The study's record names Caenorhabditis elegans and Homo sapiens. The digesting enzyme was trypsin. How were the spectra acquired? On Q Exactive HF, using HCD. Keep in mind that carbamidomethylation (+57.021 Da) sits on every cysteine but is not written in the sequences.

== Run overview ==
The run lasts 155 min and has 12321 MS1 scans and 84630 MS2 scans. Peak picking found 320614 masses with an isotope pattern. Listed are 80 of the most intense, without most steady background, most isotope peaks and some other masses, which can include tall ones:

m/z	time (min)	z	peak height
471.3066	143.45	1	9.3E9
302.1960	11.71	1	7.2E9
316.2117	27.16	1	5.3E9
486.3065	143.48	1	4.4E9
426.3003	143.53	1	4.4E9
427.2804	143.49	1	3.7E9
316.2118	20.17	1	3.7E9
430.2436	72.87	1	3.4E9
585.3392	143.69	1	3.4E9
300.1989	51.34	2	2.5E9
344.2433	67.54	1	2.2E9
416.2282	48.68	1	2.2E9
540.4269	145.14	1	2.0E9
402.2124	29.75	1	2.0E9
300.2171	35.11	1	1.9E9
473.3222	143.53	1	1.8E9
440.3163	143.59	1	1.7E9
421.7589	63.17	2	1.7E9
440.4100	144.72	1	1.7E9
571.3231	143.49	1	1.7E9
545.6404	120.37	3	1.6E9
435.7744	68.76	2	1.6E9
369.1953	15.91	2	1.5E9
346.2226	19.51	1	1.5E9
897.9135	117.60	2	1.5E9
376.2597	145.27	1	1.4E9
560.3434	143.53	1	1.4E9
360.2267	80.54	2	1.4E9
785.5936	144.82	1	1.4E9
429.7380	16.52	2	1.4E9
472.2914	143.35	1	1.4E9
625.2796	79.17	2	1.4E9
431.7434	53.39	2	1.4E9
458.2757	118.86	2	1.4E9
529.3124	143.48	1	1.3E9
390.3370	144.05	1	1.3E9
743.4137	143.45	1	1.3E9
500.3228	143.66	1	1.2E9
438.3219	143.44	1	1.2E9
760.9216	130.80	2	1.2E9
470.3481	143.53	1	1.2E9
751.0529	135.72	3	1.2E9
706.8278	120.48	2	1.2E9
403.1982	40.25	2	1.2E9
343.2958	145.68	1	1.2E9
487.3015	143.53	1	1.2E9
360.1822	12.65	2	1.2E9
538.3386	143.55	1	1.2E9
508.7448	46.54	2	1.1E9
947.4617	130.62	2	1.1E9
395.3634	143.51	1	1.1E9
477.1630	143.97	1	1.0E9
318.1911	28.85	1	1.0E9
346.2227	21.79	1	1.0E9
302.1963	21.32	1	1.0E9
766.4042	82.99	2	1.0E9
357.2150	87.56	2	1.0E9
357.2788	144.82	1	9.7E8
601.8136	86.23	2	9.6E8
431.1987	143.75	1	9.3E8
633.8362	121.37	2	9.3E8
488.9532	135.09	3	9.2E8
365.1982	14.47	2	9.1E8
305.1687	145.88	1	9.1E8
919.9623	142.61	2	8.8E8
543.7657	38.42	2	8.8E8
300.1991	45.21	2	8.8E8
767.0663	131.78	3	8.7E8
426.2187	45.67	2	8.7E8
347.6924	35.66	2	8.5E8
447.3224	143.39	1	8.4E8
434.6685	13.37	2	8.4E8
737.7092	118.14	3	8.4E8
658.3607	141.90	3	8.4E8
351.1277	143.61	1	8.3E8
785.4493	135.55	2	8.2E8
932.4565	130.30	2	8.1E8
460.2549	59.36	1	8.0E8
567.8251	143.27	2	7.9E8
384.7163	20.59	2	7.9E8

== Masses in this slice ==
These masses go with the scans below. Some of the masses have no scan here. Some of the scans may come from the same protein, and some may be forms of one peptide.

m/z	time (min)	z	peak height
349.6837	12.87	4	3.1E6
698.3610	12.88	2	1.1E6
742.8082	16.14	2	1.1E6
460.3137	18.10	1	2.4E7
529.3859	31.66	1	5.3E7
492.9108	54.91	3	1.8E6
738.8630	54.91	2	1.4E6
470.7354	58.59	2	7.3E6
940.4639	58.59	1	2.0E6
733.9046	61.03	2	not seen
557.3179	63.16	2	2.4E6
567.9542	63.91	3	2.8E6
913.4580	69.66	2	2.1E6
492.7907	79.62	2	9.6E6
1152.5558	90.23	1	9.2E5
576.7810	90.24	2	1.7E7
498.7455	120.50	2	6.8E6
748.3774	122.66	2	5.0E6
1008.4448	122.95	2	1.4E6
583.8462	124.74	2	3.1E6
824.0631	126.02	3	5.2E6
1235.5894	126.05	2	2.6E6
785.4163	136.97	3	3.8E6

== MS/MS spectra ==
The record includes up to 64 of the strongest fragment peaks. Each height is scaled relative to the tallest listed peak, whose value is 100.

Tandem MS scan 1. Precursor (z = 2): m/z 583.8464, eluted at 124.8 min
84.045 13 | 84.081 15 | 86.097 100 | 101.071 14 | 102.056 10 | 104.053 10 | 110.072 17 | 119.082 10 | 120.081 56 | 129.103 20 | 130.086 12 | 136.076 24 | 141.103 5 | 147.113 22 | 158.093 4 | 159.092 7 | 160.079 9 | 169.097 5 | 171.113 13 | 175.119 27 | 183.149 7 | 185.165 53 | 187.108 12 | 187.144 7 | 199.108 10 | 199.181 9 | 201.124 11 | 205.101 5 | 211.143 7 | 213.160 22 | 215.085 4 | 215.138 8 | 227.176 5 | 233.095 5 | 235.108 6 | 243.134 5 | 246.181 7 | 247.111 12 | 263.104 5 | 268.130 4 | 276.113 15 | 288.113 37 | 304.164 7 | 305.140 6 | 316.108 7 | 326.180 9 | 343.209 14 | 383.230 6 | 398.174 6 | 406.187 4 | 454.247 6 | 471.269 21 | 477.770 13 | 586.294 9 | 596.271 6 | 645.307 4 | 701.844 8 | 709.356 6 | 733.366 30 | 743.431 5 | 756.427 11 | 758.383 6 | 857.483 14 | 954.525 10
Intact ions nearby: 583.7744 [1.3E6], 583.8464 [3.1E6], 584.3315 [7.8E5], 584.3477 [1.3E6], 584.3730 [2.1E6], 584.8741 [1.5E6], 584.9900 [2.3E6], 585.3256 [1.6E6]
Likeliest peptide: IVPTSYFLVK - confident
From: SUMO-activating enzyme subunit aos-1 (aos-1, Q17820)
Ion assignments: y_1 at 147.113 | y_2 at 246.181 | y_6 at 756.427 | y_7 at 857.483 | y_8 at 954.525 | y_8(2+) at 477.770 | b_2 at 213.160 | y_1-18 at 129.103 | y_1-17 at 130.086 | a_2 at 185.165 | internal PT-28 at 171.113 | internal PT at 199.108 | internal SYF at 398.174 | internal PTSYF at 596.271 | internal PTSYFL at 709.356 | immonium K-17 at 84.081 | immonium L/I at 86.097 | immonium F at 120.081 | immonium Y at 136.076

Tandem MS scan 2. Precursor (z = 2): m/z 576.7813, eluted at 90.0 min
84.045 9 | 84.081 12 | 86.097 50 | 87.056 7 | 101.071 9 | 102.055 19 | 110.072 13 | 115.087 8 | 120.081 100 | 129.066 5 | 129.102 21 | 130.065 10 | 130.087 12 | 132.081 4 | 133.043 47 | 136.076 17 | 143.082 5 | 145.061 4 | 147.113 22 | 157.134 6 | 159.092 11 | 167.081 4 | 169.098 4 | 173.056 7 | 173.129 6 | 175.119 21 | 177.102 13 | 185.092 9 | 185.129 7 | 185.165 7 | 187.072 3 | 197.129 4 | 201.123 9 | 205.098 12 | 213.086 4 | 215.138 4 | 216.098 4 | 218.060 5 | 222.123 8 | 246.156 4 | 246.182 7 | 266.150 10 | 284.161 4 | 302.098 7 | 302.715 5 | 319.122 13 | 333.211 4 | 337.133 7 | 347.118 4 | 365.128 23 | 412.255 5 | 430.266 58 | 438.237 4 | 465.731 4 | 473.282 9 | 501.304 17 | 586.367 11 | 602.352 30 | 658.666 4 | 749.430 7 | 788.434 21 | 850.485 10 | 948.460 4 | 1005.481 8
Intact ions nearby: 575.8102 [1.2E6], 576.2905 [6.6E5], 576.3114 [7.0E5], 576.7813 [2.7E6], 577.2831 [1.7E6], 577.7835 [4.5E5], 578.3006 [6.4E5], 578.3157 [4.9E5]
Likeliest peptide: FGCWTAPSVK - confident
From: Lysozyme-like protein 7 (lys-7, O16202)
Ion assignments: y_1 at 147.113 | y_2 at 246.182 | y_3 at 333.211 | y_4 at 430.266 | y_5 at 501.304 | y_6 at 602.352 | y_7 at 788.434 | y_8 at 948.460 | y_9 at 1005.481 | b_2 at 205.098 | b_3 at 365.128 | y_1-18 at 129.102 | y_1-17 at 130.087 | y_4-18 at 412.255 | y_8-18(2+) at 465.731 | b_3-18 at 347.118 | a_2 at 177.102 | a_3 at 337.133 | internal PS-18 at 167.081 | internal AP at 169.098 | internal PS at 185.092 | internal GC at 218.060 | internal PSV-18 at 266.150 | internal PSV at 284.161 | immonium K-17 at 84.081 | immonium F at 120.081 | immonium C(cam) at 133.043 | immonium W at 159.092

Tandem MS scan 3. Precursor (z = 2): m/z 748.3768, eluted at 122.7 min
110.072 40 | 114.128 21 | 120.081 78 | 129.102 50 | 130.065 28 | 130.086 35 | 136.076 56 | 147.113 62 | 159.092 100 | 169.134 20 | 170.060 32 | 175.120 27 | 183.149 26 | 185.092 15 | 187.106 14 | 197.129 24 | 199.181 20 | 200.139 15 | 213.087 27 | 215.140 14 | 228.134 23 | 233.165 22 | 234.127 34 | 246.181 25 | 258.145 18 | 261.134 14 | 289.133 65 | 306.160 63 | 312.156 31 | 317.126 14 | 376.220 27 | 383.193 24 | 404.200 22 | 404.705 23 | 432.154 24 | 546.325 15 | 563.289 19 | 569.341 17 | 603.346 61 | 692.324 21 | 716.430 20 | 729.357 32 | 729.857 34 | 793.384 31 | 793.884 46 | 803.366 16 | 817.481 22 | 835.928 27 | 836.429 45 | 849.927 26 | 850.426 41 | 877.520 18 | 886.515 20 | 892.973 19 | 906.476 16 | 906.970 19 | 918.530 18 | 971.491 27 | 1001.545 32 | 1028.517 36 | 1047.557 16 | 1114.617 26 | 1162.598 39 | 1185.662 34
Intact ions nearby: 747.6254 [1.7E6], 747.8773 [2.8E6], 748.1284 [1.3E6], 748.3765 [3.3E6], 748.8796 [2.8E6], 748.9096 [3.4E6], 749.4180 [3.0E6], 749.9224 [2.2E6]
Likeliest peptide: WFDETTIGGLTQK - confident
From: Multidrug resistance protein pgp-3 (pgp-3, P34713)
Ion assignments: y_1 at 147.113 | y_3 at 376.220 | y_5 at 546.325 | y_6 at 603.346 | y_7 at 716.430 | y_8 at 817.481 | y_9 at 918.530 | y_10 at 1047.557 | y_11 at 1162.598 | y_1-18 at 129.102 | y_1-17 at 130.086 | y_2-17 at 258.145 | a_2 at 306.160 | internal IGG at 228.134 | immonium F at 120.081 | immonium W at 159.092

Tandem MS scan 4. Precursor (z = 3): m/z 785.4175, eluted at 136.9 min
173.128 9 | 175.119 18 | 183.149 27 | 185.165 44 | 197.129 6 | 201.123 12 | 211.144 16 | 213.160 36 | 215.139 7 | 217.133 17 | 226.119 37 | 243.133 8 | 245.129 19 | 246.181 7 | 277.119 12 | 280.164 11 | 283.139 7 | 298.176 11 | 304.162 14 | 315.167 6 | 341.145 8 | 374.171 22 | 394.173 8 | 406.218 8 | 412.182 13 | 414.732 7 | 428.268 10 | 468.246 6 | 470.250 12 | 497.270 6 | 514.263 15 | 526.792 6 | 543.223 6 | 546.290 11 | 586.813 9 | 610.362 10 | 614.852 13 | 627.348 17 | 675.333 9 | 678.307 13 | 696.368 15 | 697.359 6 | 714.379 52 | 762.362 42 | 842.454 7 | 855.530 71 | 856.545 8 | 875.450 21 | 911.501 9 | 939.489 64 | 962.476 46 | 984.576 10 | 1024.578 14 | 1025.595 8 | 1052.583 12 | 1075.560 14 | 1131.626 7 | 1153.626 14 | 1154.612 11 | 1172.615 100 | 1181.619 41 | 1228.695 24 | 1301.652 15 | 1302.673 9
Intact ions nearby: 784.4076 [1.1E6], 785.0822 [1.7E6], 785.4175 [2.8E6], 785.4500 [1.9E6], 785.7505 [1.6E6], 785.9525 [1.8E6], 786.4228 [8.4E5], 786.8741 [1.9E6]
Likeliest peptide: LREDISPQIEPLSISEIEER with an M+1 precursor - confident
From: FYVE-type domain-containing protein (zfyv-19, Q21938)
Ion assignments: y_1 at 175.119 | y_2 at 304.162 | y_4 at 546.290 | y_5 at 675.333 | y_6 at 762.362 | y_7 at 875.450 | y_8 at 962.476 | y_9 at 1075.560 | y_10 at 1172.615 | y_10(2+) at 586.813 | y_11 at 1301.652 | b_4 at 514.263 | b_5 at 627.348 | b_6 at 714.379 | b_7(2+) at 406.218 | b_8 at 939.489 | b_8(2+) at 470.250 | b_9 at 1052.583 | b_9(2+) at 526.792 | b_10 at 1181.619 | y_10-18 at 1154.612 | b_6-17 at 697.359 | a_8 at 911.501 | a_9 at 1024.578 | a_10 at 1153.626 | internal IS-28 at 173.128 | internal PL-28 at 183.149 | internal IS at 201.123 | internal PL at 211.144 | internal IE-28 at 215.139 | internal PQ at 226.119 | internal IE at 243.133 | internal ISP-18 at 280.164 | internal ISP at 298.176 | internal PQIE at 468.246

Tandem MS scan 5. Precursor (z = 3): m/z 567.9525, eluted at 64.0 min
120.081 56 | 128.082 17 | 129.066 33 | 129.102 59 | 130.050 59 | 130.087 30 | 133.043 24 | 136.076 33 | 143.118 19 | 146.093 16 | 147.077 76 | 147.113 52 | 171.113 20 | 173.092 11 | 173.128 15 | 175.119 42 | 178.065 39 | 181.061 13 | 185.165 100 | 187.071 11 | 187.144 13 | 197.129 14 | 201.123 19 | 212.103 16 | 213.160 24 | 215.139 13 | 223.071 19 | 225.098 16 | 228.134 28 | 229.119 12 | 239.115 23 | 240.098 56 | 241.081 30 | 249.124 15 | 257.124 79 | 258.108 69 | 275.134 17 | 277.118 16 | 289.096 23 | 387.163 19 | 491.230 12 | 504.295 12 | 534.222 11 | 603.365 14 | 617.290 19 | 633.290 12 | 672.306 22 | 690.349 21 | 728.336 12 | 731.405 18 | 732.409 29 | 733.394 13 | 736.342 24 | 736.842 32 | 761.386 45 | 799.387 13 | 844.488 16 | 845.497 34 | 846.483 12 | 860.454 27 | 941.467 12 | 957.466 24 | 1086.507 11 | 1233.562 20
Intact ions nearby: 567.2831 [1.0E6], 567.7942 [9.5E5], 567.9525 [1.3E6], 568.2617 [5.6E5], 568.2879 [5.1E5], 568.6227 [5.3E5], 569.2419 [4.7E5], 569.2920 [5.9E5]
Likeliest peptide: IARQASRM(ox)GNHDMAK - unlikely; KELPFEMLDLM(ox)YR with an M+1 precursor - unlikely; KELPFEM(ox)LDLMYR with an M+1 precursor - unlikely
Ion assignments under the best match: y_1 at 147.113 | y_11 at 1233.562 | y_1-18 at 129.102 | y_1-17 at 130.087 | y_2-17 at 201.123 | y_12-18(2+) at 672.306

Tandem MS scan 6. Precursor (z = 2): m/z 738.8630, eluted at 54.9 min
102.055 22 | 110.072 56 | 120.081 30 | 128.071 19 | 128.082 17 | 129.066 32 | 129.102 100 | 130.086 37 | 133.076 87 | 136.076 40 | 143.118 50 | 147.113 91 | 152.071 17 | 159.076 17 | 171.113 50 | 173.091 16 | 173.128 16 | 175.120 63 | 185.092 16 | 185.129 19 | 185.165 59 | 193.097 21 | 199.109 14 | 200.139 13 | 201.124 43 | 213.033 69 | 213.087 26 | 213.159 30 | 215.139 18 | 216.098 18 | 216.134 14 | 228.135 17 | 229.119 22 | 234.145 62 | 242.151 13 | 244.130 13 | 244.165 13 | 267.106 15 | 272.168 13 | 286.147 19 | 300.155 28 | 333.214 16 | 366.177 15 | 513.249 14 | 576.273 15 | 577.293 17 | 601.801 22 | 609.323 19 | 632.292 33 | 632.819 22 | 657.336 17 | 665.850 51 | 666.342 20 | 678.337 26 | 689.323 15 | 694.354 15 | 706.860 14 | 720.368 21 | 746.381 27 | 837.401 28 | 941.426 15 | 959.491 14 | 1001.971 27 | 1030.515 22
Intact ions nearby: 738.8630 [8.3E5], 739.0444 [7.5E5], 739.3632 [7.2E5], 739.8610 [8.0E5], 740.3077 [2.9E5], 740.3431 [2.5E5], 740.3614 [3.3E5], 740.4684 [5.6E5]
Likeliest peptide: VAEM(ox)ANVHEFVSK - confident
From: HAlF transporter (PGP related) (haf-7, Q9U275)
Ion assignments: y_1 at 147.113 | y_2 at 234.145 | y_3 at 333.214 | y_5 at 609.323 | y_6 at 746.381 | y_8 at 959.491 | y_12(2+) at 689.323 | b_2 at 171.113 | b_3 at 300.155 | y_1-18 at 129.102 | y_1-17 at 130.086 | y_2-18 at 216.134 | a_2 at 143.118 | precursor-64(2+) at 706.860 | internal VHE at 366.177 | immonium E at 102.055 | immonium H at 110.072 | immonium F at 120.081

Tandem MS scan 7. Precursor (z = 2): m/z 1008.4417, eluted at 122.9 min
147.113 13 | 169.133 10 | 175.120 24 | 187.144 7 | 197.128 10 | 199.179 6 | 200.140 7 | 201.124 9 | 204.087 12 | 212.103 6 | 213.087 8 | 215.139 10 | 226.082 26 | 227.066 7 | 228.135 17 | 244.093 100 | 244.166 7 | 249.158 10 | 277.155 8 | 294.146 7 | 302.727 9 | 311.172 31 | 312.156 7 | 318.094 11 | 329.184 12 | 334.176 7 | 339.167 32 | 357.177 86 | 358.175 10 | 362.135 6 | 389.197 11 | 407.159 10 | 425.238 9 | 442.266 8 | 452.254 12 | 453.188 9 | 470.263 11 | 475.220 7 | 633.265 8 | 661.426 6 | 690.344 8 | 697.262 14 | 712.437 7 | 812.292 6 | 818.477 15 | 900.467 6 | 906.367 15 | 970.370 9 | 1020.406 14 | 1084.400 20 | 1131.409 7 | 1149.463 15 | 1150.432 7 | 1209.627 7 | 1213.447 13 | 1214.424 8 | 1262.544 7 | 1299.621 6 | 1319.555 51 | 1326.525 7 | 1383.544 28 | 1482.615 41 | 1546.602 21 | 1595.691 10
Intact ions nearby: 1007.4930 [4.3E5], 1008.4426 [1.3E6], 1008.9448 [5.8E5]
Likeliest peptide: ENILYGLENGTDEDM(ox)MR - possible; ENILYGLENGTDEDMM(ox)R - possible
These differ only in where the modification sits.
From: HAlF transporter (PGP related) (haf-7, Q9U275)
Ion assignments under the best match: y_1 at 175.120 | y_3 at 453.188 | y_5 at 697.262 | y_6 at 812.292 | y_8 at 970.370 | y_9 at 1084.400 | y_10 at 1213.447 | y_11 at 1326.525 | y_12 at 1383.544 | y_13 at 1546.602 | b_2 at 244.093 | b_3 at 357.177 | b_4 at 470.263 | b_6 at 690.344 | y_3-64 at 389.197 | y_5-64 at 633.265 | y_8-64 at 906.367 | y_9-64 at 1020.406 | y_12-64 at 1319.555 | y_13-64 at 1482.615 | y_14-64 at 1595.691 | b_2-18 at 226.082 | b_2-17 at 227.066 | b_3-18 at 339.167 | b_4-18 at 452.254 | a_3 at 329.184 | a_4 at 442.266 | internal NI-28 at 200.140 | internal NI at 228.135 | internal LY-28 at 249.158 | internal LY at 277.155 | internal LYG at 334.176

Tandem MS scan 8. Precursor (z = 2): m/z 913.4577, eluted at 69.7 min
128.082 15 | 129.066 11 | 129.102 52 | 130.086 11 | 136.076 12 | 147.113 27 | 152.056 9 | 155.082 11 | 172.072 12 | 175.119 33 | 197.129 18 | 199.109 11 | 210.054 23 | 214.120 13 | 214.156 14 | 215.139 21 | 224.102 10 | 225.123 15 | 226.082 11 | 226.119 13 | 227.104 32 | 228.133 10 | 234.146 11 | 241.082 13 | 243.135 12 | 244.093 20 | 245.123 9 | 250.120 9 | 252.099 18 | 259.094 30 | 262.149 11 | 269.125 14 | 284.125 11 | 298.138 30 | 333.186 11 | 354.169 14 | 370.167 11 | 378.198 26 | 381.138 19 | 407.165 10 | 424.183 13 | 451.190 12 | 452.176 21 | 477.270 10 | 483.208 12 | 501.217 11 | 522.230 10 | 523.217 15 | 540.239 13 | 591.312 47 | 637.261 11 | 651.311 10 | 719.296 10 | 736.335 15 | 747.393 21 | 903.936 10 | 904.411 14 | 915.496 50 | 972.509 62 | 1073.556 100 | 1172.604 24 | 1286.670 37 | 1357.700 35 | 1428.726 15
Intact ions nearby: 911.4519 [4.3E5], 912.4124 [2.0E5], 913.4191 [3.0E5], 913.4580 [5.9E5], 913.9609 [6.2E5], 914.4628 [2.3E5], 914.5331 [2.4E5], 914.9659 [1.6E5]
Likeliest peptide: NGPEAANVTGPAGVNVSGSK - confident
From: CSD domain-containing protein (cey-3, P91398)
Ion assignments: y_1 at 147.113 | y_2 at 234.146 | y_4 at 378.198 | y_5 at 477.270 | y_6 at 591.312 | y_8 at 747.393 | y_10 at 915.496 | y_11 at 972.509 | y_12 at 1073.556 | y_13 at 1172.604 | y_14 at 1286.670 | y_15 at 1357.700 | y_16 at 1428.726 | b_2 at 172.072 | b_3 at 269.125 | b_6 at 540.239 | y_1-18 at 129.102 | y_1-17 at 130.086 | b_3-17 at 252.099 | b_4-17 at 381.138 | b_5-18 at 451.190 | b_5-17 at 452.176 | b_6-18 at 522.230 | b_6-17 at 523.217 | b_7-17 at 637.261 | b_8-17 at 736.335 | internal AG at 129.066 | internal GP at 155.082 | internal PE-28 at 199.109 | internal NV at 214.120 | internal GPA at 226.119 | internal PE at 227.104 | internal AGV at 228.133 | internal GPE at 284.125 | internal PEA at 298.138

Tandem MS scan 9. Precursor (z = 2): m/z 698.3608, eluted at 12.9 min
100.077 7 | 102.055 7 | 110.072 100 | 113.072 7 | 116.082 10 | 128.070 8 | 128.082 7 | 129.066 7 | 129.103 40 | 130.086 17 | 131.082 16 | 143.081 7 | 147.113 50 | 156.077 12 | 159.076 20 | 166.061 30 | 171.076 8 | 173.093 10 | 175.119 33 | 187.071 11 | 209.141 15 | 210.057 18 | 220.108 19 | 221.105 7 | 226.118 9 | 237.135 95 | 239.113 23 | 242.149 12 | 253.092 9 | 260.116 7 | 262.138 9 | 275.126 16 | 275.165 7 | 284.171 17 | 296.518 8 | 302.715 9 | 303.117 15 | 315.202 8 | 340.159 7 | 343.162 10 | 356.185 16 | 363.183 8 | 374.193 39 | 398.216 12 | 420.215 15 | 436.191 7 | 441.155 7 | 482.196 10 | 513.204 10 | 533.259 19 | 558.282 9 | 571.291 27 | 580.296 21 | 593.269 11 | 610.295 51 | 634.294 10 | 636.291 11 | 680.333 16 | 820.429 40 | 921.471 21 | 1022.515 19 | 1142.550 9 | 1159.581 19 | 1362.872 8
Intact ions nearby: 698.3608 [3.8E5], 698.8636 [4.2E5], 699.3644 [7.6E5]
Likeliest peptide: VHHTTPLPDNHK - confident
From: Uncharacterized protein T09B9.4 (T09B9.4, Q09350)
Ion assignments: y_1 at 147.113 | y_2 at 284.171 | y_3 at 398.216 | y_5 at 610.295 | y_7 at 820.429 | y_8 at 921.471 | y_9 at 1022.515 | y_10 at 1159.581 | y_10(2+) at 580.296 | b_2 at 237.135 | b_3 at 374.193 | y_1-18 at 129.103 | y_1-17 at 130.086 | y_5-17 at 593.269 | y_10-17 at 1142.550 | y_10-18(2+) at 571.291 | b_3-18 at 356.185 | b_5-18 at 558.282 | a_2 at 209.141 | internal HT-18 at 221.105 | internal HT at 239.113 | internal HH at 275.126 | internal HTT at 340.159 | immonium H at 110.072

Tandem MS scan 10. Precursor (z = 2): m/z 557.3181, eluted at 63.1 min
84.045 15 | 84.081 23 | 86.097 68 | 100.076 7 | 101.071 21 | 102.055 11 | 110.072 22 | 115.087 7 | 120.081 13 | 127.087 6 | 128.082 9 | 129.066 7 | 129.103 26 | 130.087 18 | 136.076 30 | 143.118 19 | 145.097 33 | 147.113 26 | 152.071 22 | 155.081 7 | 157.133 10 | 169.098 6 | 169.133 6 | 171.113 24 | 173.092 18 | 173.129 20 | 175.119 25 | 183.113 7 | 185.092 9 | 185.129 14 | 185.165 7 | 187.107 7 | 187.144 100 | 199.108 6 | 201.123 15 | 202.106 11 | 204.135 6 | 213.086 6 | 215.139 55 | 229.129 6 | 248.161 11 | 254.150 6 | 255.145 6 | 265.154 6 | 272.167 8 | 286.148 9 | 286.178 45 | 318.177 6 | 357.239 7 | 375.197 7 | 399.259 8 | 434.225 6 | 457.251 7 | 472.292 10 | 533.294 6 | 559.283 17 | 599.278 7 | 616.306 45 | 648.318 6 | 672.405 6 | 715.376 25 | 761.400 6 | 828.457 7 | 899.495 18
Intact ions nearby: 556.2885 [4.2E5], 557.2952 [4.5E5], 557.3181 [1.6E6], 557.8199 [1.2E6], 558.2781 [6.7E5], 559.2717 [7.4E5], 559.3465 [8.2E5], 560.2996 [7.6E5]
Likeliest peptide: TIALVGPSGNGK - confident
From: HAlF transporter (PGP related) (haf-7, Q9U275)
Ion assignments: y_1 at 147.113 | y_2 at 204.135 | y_3 at 318.177 | y_4 at 375.197 | y_6 at 559.283 | y_7 at 616.306 | y_8 at 715.376 | y_9 at 828.457 | y_10 at 899.495 | b_2 at 215.139 | b_3 at 286.178 | b_4 at 399.259 | y_1-18 at 129.103 | y_1-17 at 130.087 | y_2-17 at 187.107 | y_7-17 at 599.278 | a_2 at 187.144 | internal GP-28 at 127.087 | internal GP at 155.081 | internal IA-28 at 157.133 | internal PS at 185.092 | internal IA at 185.129 | internal VGP at 254.150 | immonium K-17 at 84.081 | immonium L/I at 86.097

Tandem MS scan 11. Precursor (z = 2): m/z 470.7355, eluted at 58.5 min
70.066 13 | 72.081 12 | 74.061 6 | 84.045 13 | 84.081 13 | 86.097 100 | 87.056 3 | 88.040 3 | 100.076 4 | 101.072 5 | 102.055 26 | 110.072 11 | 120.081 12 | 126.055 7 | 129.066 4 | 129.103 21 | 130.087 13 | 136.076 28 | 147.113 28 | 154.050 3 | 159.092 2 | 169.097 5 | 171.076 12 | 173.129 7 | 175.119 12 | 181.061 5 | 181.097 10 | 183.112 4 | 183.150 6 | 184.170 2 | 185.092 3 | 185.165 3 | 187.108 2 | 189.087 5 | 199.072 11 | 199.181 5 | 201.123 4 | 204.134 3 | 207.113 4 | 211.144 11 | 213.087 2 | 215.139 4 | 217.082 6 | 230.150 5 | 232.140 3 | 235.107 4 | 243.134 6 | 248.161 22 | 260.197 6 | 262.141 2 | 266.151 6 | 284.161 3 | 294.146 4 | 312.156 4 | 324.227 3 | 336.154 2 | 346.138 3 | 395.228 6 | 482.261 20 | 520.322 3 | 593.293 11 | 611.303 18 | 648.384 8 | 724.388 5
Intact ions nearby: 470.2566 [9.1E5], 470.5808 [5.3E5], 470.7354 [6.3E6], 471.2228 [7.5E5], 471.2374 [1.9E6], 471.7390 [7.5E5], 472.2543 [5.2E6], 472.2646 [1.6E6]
Likeliest peptide: ESLESFTK - confident
From: Inactive angiotensin-converting enzyme-related protein (acn-1, Q18581)
Ion assignments: y_1 at 147.113 | y_2 at 248.161 | y_3 at 395.228 | y_4 at 482.261 | y_5 at 611.303 | y_6 at 724.388 | b_2 at 217.082 | y_1-18 at 129.103 | y_1-17 at 130.087 | y_2-18 at 230.150 | y_5-18 at 593.293 | b_2-18 at 199.072 | b_3-18 at 312.156 | a_1 at 102.055 | a_2 at 189.087 | internal SL-28 at 173.129 | internal SL-18 at 183.112 | internal SL at 201.123 | internal SF-28 at 207.113 | internal LE-28 at 215.139 | internal SF at 235.107 | internal LE at 243.134 | internal SFT at 336.154 | immonium T at 74.061 | immonium E-18 at 84.045 | immonium K-17 at 84.081 | immonium L/I at 86.097 | immonium F at 120.081

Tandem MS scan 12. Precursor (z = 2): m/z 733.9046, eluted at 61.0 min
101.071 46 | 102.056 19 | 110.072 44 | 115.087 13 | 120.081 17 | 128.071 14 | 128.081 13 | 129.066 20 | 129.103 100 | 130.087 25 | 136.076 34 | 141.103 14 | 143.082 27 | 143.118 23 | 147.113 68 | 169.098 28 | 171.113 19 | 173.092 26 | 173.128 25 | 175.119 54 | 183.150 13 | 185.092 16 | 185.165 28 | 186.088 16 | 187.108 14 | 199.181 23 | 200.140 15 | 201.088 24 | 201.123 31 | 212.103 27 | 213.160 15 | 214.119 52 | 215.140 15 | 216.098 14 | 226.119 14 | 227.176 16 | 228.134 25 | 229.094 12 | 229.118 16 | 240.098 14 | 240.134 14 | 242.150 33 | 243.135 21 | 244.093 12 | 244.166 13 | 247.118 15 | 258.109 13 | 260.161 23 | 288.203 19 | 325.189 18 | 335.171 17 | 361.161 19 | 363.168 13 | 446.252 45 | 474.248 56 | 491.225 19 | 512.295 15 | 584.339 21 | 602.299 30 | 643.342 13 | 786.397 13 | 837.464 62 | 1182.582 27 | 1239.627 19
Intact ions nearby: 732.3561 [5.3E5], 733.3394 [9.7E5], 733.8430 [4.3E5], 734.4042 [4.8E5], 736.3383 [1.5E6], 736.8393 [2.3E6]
Likeliest peptide: KVDSTVPIDISHR - probable
From: Probable 2-oxoadipate dehydrogenase complex component E1 homolog (ogdh-2, Q23629)
Ion assignments: y_1 at 175.119 | y_4 at 512.295 | y_7 at 837.464 | y_11 at 1239.627 | b_3-18 at 325.189 | immonium H at 110.072

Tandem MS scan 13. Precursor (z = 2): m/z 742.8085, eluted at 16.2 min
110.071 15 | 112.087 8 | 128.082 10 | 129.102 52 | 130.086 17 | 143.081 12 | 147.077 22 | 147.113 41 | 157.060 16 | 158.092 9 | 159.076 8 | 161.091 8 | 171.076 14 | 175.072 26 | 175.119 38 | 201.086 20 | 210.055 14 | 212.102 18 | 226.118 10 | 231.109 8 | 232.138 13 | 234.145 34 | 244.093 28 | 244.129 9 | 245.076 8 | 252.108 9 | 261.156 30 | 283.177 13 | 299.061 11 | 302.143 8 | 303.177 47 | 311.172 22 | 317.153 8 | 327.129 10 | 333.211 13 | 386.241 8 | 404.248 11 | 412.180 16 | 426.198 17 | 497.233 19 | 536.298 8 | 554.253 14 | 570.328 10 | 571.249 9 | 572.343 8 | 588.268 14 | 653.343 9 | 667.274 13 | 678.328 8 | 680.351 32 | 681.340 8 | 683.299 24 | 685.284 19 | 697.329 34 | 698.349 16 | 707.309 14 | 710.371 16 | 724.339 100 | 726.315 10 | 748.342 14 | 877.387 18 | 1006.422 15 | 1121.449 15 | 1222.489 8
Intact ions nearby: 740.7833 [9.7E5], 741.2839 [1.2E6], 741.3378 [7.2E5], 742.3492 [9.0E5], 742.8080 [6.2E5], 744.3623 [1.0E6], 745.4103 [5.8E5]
Likeliest peptide: SSSTDEEDNDAVSK with an M+1 precursor - confident
From: HAlF transporter (PGP related) (haf-7, Q9U275)
Ion assignments: y_1 at 147.113 | y_2 at 234.145 | y_3 at 333.211 | y_4 at 404.248 | y_7 at 748.342 | y_8 at 877.387 | y_9 at 1006.422 | y_10 at 1121.449 | y_11 at 1222.489 | b_2 at 175.072 | y_1-18 at 129.102 | y_1-17 at 130.086 | y_4-18 at 386.241 | b_2-18 at 157.060 | b_3-18 at 244.093 | a_2 at 147.077

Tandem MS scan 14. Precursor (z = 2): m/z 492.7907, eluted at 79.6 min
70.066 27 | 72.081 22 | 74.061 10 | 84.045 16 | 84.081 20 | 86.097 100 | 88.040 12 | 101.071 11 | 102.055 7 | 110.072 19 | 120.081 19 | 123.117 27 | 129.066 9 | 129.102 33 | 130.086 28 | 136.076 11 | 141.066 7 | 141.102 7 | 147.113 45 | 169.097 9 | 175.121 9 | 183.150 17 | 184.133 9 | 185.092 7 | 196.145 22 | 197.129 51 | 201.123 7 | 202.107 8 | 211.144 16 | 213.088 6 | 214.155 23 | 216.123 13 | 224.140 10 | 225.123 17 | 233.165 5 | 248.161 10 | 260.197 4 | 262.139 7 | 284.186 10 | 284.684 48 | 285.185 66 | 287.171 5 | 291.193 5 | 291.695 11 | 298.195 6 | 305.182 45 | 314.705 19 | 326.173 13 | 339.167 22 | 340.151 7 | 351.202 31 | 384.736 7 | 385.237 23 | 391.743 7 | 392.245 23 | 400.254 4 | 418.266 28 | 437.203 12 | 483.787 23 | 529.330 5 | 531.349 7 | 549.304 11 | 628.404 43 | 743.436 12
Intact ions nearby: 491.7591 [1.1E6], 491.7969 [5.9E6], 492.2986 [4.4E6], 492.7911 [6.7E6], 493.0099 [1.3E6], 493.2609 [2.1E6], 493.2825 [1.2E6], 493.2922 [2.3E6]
Likeliest peptide: QLDPLIGTK - confident
From: HAlF transporter (PGP related) (haf-7, Q9U275)
Ion assignments: y_1 at 147.113 | y_2 at 248.161 | y_3 at 305.182 | y_4 at 418.266 | y_5 at 531.349 | y_6 at 628.404 | y_6(2+) at 314.705 | y_7 at 743.436 | y_1-18 at 129.102 | y_1-17 at 130.086 | y_3-18 at 287.171 | y_4-18 at 400.254 | y_4-17(2+) at 201.123 | b_2-18 at 224.140 | b_2-17 at 225.123 | b_3-18 at 339.167 | b_3-17 at 340.151 | b_4-17 at 437.203 | b_5-18 at 549.304 | a_1 at 101.071 | a_2 at 214.155 | precursor-18(2+) at 483.787 | internal PL-28 at 183.150 | internal DP-28 at 185.092 | internal PL at 211.144 | internal DP at 213.088 | internal LDP at 326.173 | immonium P at 70.066 | immonium T at 74.061 | immonium Q-17 at 84.045 | immonium K-17 at 84.081 | immonium L/I at 86.097 | immonium D at 88.040

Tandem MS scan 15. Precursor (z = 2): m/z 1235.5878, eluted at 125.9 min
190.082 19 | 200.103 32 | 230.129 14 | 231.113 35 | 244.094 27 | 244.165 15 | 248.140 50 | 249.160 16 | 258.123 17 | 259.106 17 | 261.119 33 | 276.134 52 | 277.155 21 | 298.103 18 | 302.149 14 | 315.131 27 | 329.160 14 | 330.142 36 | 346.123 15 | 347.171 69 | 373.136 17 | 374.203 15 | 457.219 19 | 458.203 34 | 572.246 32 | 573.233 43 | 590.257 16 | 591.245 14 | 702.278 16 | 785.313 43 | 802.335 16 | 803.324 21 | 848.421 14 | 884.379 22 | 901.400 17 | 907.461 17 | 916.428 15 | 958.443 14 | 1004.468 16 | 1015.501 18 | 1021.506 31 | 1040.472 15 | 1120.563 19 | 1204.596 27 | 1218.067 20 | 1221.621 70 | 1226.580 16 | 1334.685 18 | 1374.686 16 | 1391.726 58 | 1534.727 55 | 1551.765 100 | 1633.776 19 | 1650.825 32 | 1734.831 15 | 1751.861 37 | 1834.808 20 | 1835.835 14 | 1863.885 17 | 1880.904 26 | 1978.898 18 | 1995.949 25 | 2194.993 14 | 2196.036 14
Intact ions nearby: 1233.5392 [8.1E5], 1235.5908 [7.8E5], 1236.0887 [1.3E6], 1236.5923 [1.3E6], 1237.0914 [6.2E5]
Likeliest peptide: QFAQDETVCGITVNRDVYLAGN - confident
From: Lysozyme-like protein 7 (lys-7, O16202)
Ion assignments: y_2 at 190.082 | y_3 at 261.119 | y_4 at 374.203 | y_8 at 907.461 | y_9 at 1021.506 | y_11 at 1221.621 | y_13 at 1391.726 | y_14 at 1551.765 | y_15 at 1650.825 | y_16 at 1751.861 | y_17 at 1880.904 | y_18 at 1995.949 | b_2 at 276.134 | b_3 at 347.171 | b_5 at 590.257 | y_3-17 at 244.094 | y_11-17 at 1204.596 | y_14-17 at 1534.727 | y_17-17 at 1863.885 | b_2-18 at 258.123 | b_2-17 at 259.106 | b_3-18 at 329.160 | b_3-17 at 330.142 | b_4-18 at 457.219 | b_4-17 at 458.203 | b_5-18 at 572.246 | b_5-17 at 573.233 | b_6-17 at 702.278 | b_7-18 at 802.335 | b_7-17 at 803.324 | b_8-18 at 901.400 | b_17-18(2+) at 958.443 | b_18-17(2+) at 1040.472 | a_2 at 248.140 | precursor-18(2+) at 1226.580 | internal AQ at 200.103 | internal YL-28 at 249.160 | internal YL at 277.155 | internal AQD at 315.131 | internal DET at 346.123 | internal QDE at 373.136

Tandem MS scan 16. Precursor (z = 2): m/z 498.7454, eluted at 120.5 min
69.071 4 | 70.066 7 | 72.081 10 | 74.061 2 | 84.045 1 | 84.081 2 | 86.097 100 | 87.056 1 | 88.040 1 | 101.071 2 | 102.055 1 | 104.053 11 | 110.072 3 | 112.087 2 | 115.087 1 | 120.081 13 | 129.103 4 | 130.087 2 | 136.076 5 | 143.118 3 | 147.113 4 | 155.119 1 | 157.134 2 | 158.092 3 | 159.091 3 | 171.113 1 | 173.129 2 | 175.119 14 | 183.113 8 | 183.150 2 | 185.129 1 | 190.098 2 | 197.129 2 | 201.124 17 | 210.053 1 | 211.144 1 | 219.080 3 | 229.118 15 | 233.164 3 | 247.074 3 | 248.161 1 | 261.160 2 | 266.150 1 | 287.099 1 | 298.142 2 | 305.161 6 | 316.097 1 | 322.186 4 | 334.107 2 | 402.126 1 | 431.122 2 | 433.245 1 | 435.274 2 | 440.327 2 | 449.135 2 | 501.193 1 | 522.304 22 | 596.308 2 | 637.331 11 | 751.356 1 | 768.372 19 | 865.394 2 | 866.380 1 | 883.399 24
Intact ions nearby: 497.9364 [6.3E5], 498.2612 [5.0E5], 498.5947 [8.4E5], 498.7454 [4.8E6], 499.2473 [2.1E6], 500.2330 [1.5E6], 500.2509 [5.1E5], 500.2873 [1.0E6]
Likeliest peptide: IDMDSIFR - confident
From: Inactive angiotensin-converting enzyme-related protein (acn-1, Q18581)
Ion assignments: y_1 at 175.119 | y_2 at 322.186 | y_3 at 435.274 | y_4 at 522.304 | y_5 at 637.331 | y_6 at 768.372 | y_7 at 883.399 | b_2 at 229.118 | y_1-17 at 158.092 | y_2-17 at 305.161 | y_7-18 at 865.394 | y_7-17 at 866.380 | a_2 at 201.124 | internal DM-28 at 219.080 | internal IF-28 at 233.164 | internal DM at 247.074 | internal IF at 261.160 | internal MDS-18 at 316.097 | internal MDS at 334.107 | internal DMDS at 449.135 | immonium L/I at 86.097 | immonium D at 88.040 | immonium M at 104.053 | immonium R-17 at 112.087 | immonium F at 120.081

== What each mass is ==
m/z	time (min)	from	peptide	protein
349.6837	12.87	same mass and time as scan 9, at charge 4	VHHTTPLPDNHK	T09B9.4
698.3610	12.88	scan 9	VHHTTPLPDNHK	T09B9.4
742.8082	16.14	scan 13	SSSTDEEDNDAVSK with an M+1 precursor	haf-7
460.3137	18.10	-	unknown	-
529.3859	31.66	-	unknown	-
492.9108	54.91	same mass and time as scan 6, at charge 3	VAEM(ox)ANVHEFVSK	haf-7
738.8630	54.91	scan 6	VAEM(ox)ANVHEFVSK	haf-7
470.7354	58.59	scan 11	ESLESFTK	acn-1
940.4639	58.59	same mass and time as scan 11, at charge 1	ESLESFTK	acn-1
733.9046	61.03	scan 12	KVDSTVPIDISHR	ogdh-2
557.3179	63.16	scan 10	TIALVGPSGNGK	haf-7
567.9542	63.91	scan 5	IARQASRM(ox)GNHDMAK (only a guess)	-
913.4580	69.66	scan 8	NGPEAANVTGPAGVNVSGSK	cey-3
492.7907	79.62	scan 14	QLDPLIGTK	haf-7
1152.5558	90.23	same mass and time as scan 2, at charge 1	FGCWTAPSVK	lys-7
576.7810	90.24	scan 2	FGCWTAPSVK	lys-7
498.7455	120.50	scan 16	IDMDSIFR	acn-1
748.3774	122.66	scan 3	WFDETTIGGLTQK	pgp-3
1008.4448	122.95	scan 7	ENILYGLENGTDEDM(ox)MR (site uncertain)	haf-7
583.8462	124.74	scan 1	IVPTSYFLVK	aos-1
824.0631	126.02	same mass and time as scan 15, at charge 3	QFAQDETVCGITVNRDVYLAGN	lys-7
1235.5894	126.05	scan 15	QFAQDETVCGITVNRDVYLAGN	lys-7
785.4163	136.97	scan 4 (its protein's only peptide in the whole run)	LREDISPQIEPLSISEIEER with an M+1 precursor	zfyv-19 (rests on one peptide)

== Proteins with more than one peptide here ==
- Scans 2 and 15: 2 peptides of Lysozyme-like protein 7 (lys-7, O16202). These scans cover residues 229-260 of its 283 residues.
- Scans 6, 7, 10, 13 and 14: 5 peptides of HAlF transporter (PGP related) (haf-7, Q9U275). These scans cover residues 193-206, 579-590, 643-672 and 787-795 of its 807 residues.
- Scans 11 and 16: 2 peptides of Inactive angiotensin-converting enzyme-related protein (acn-1, Q18581). These scans cover residues 302-309 and 601-608 of its 906 residues.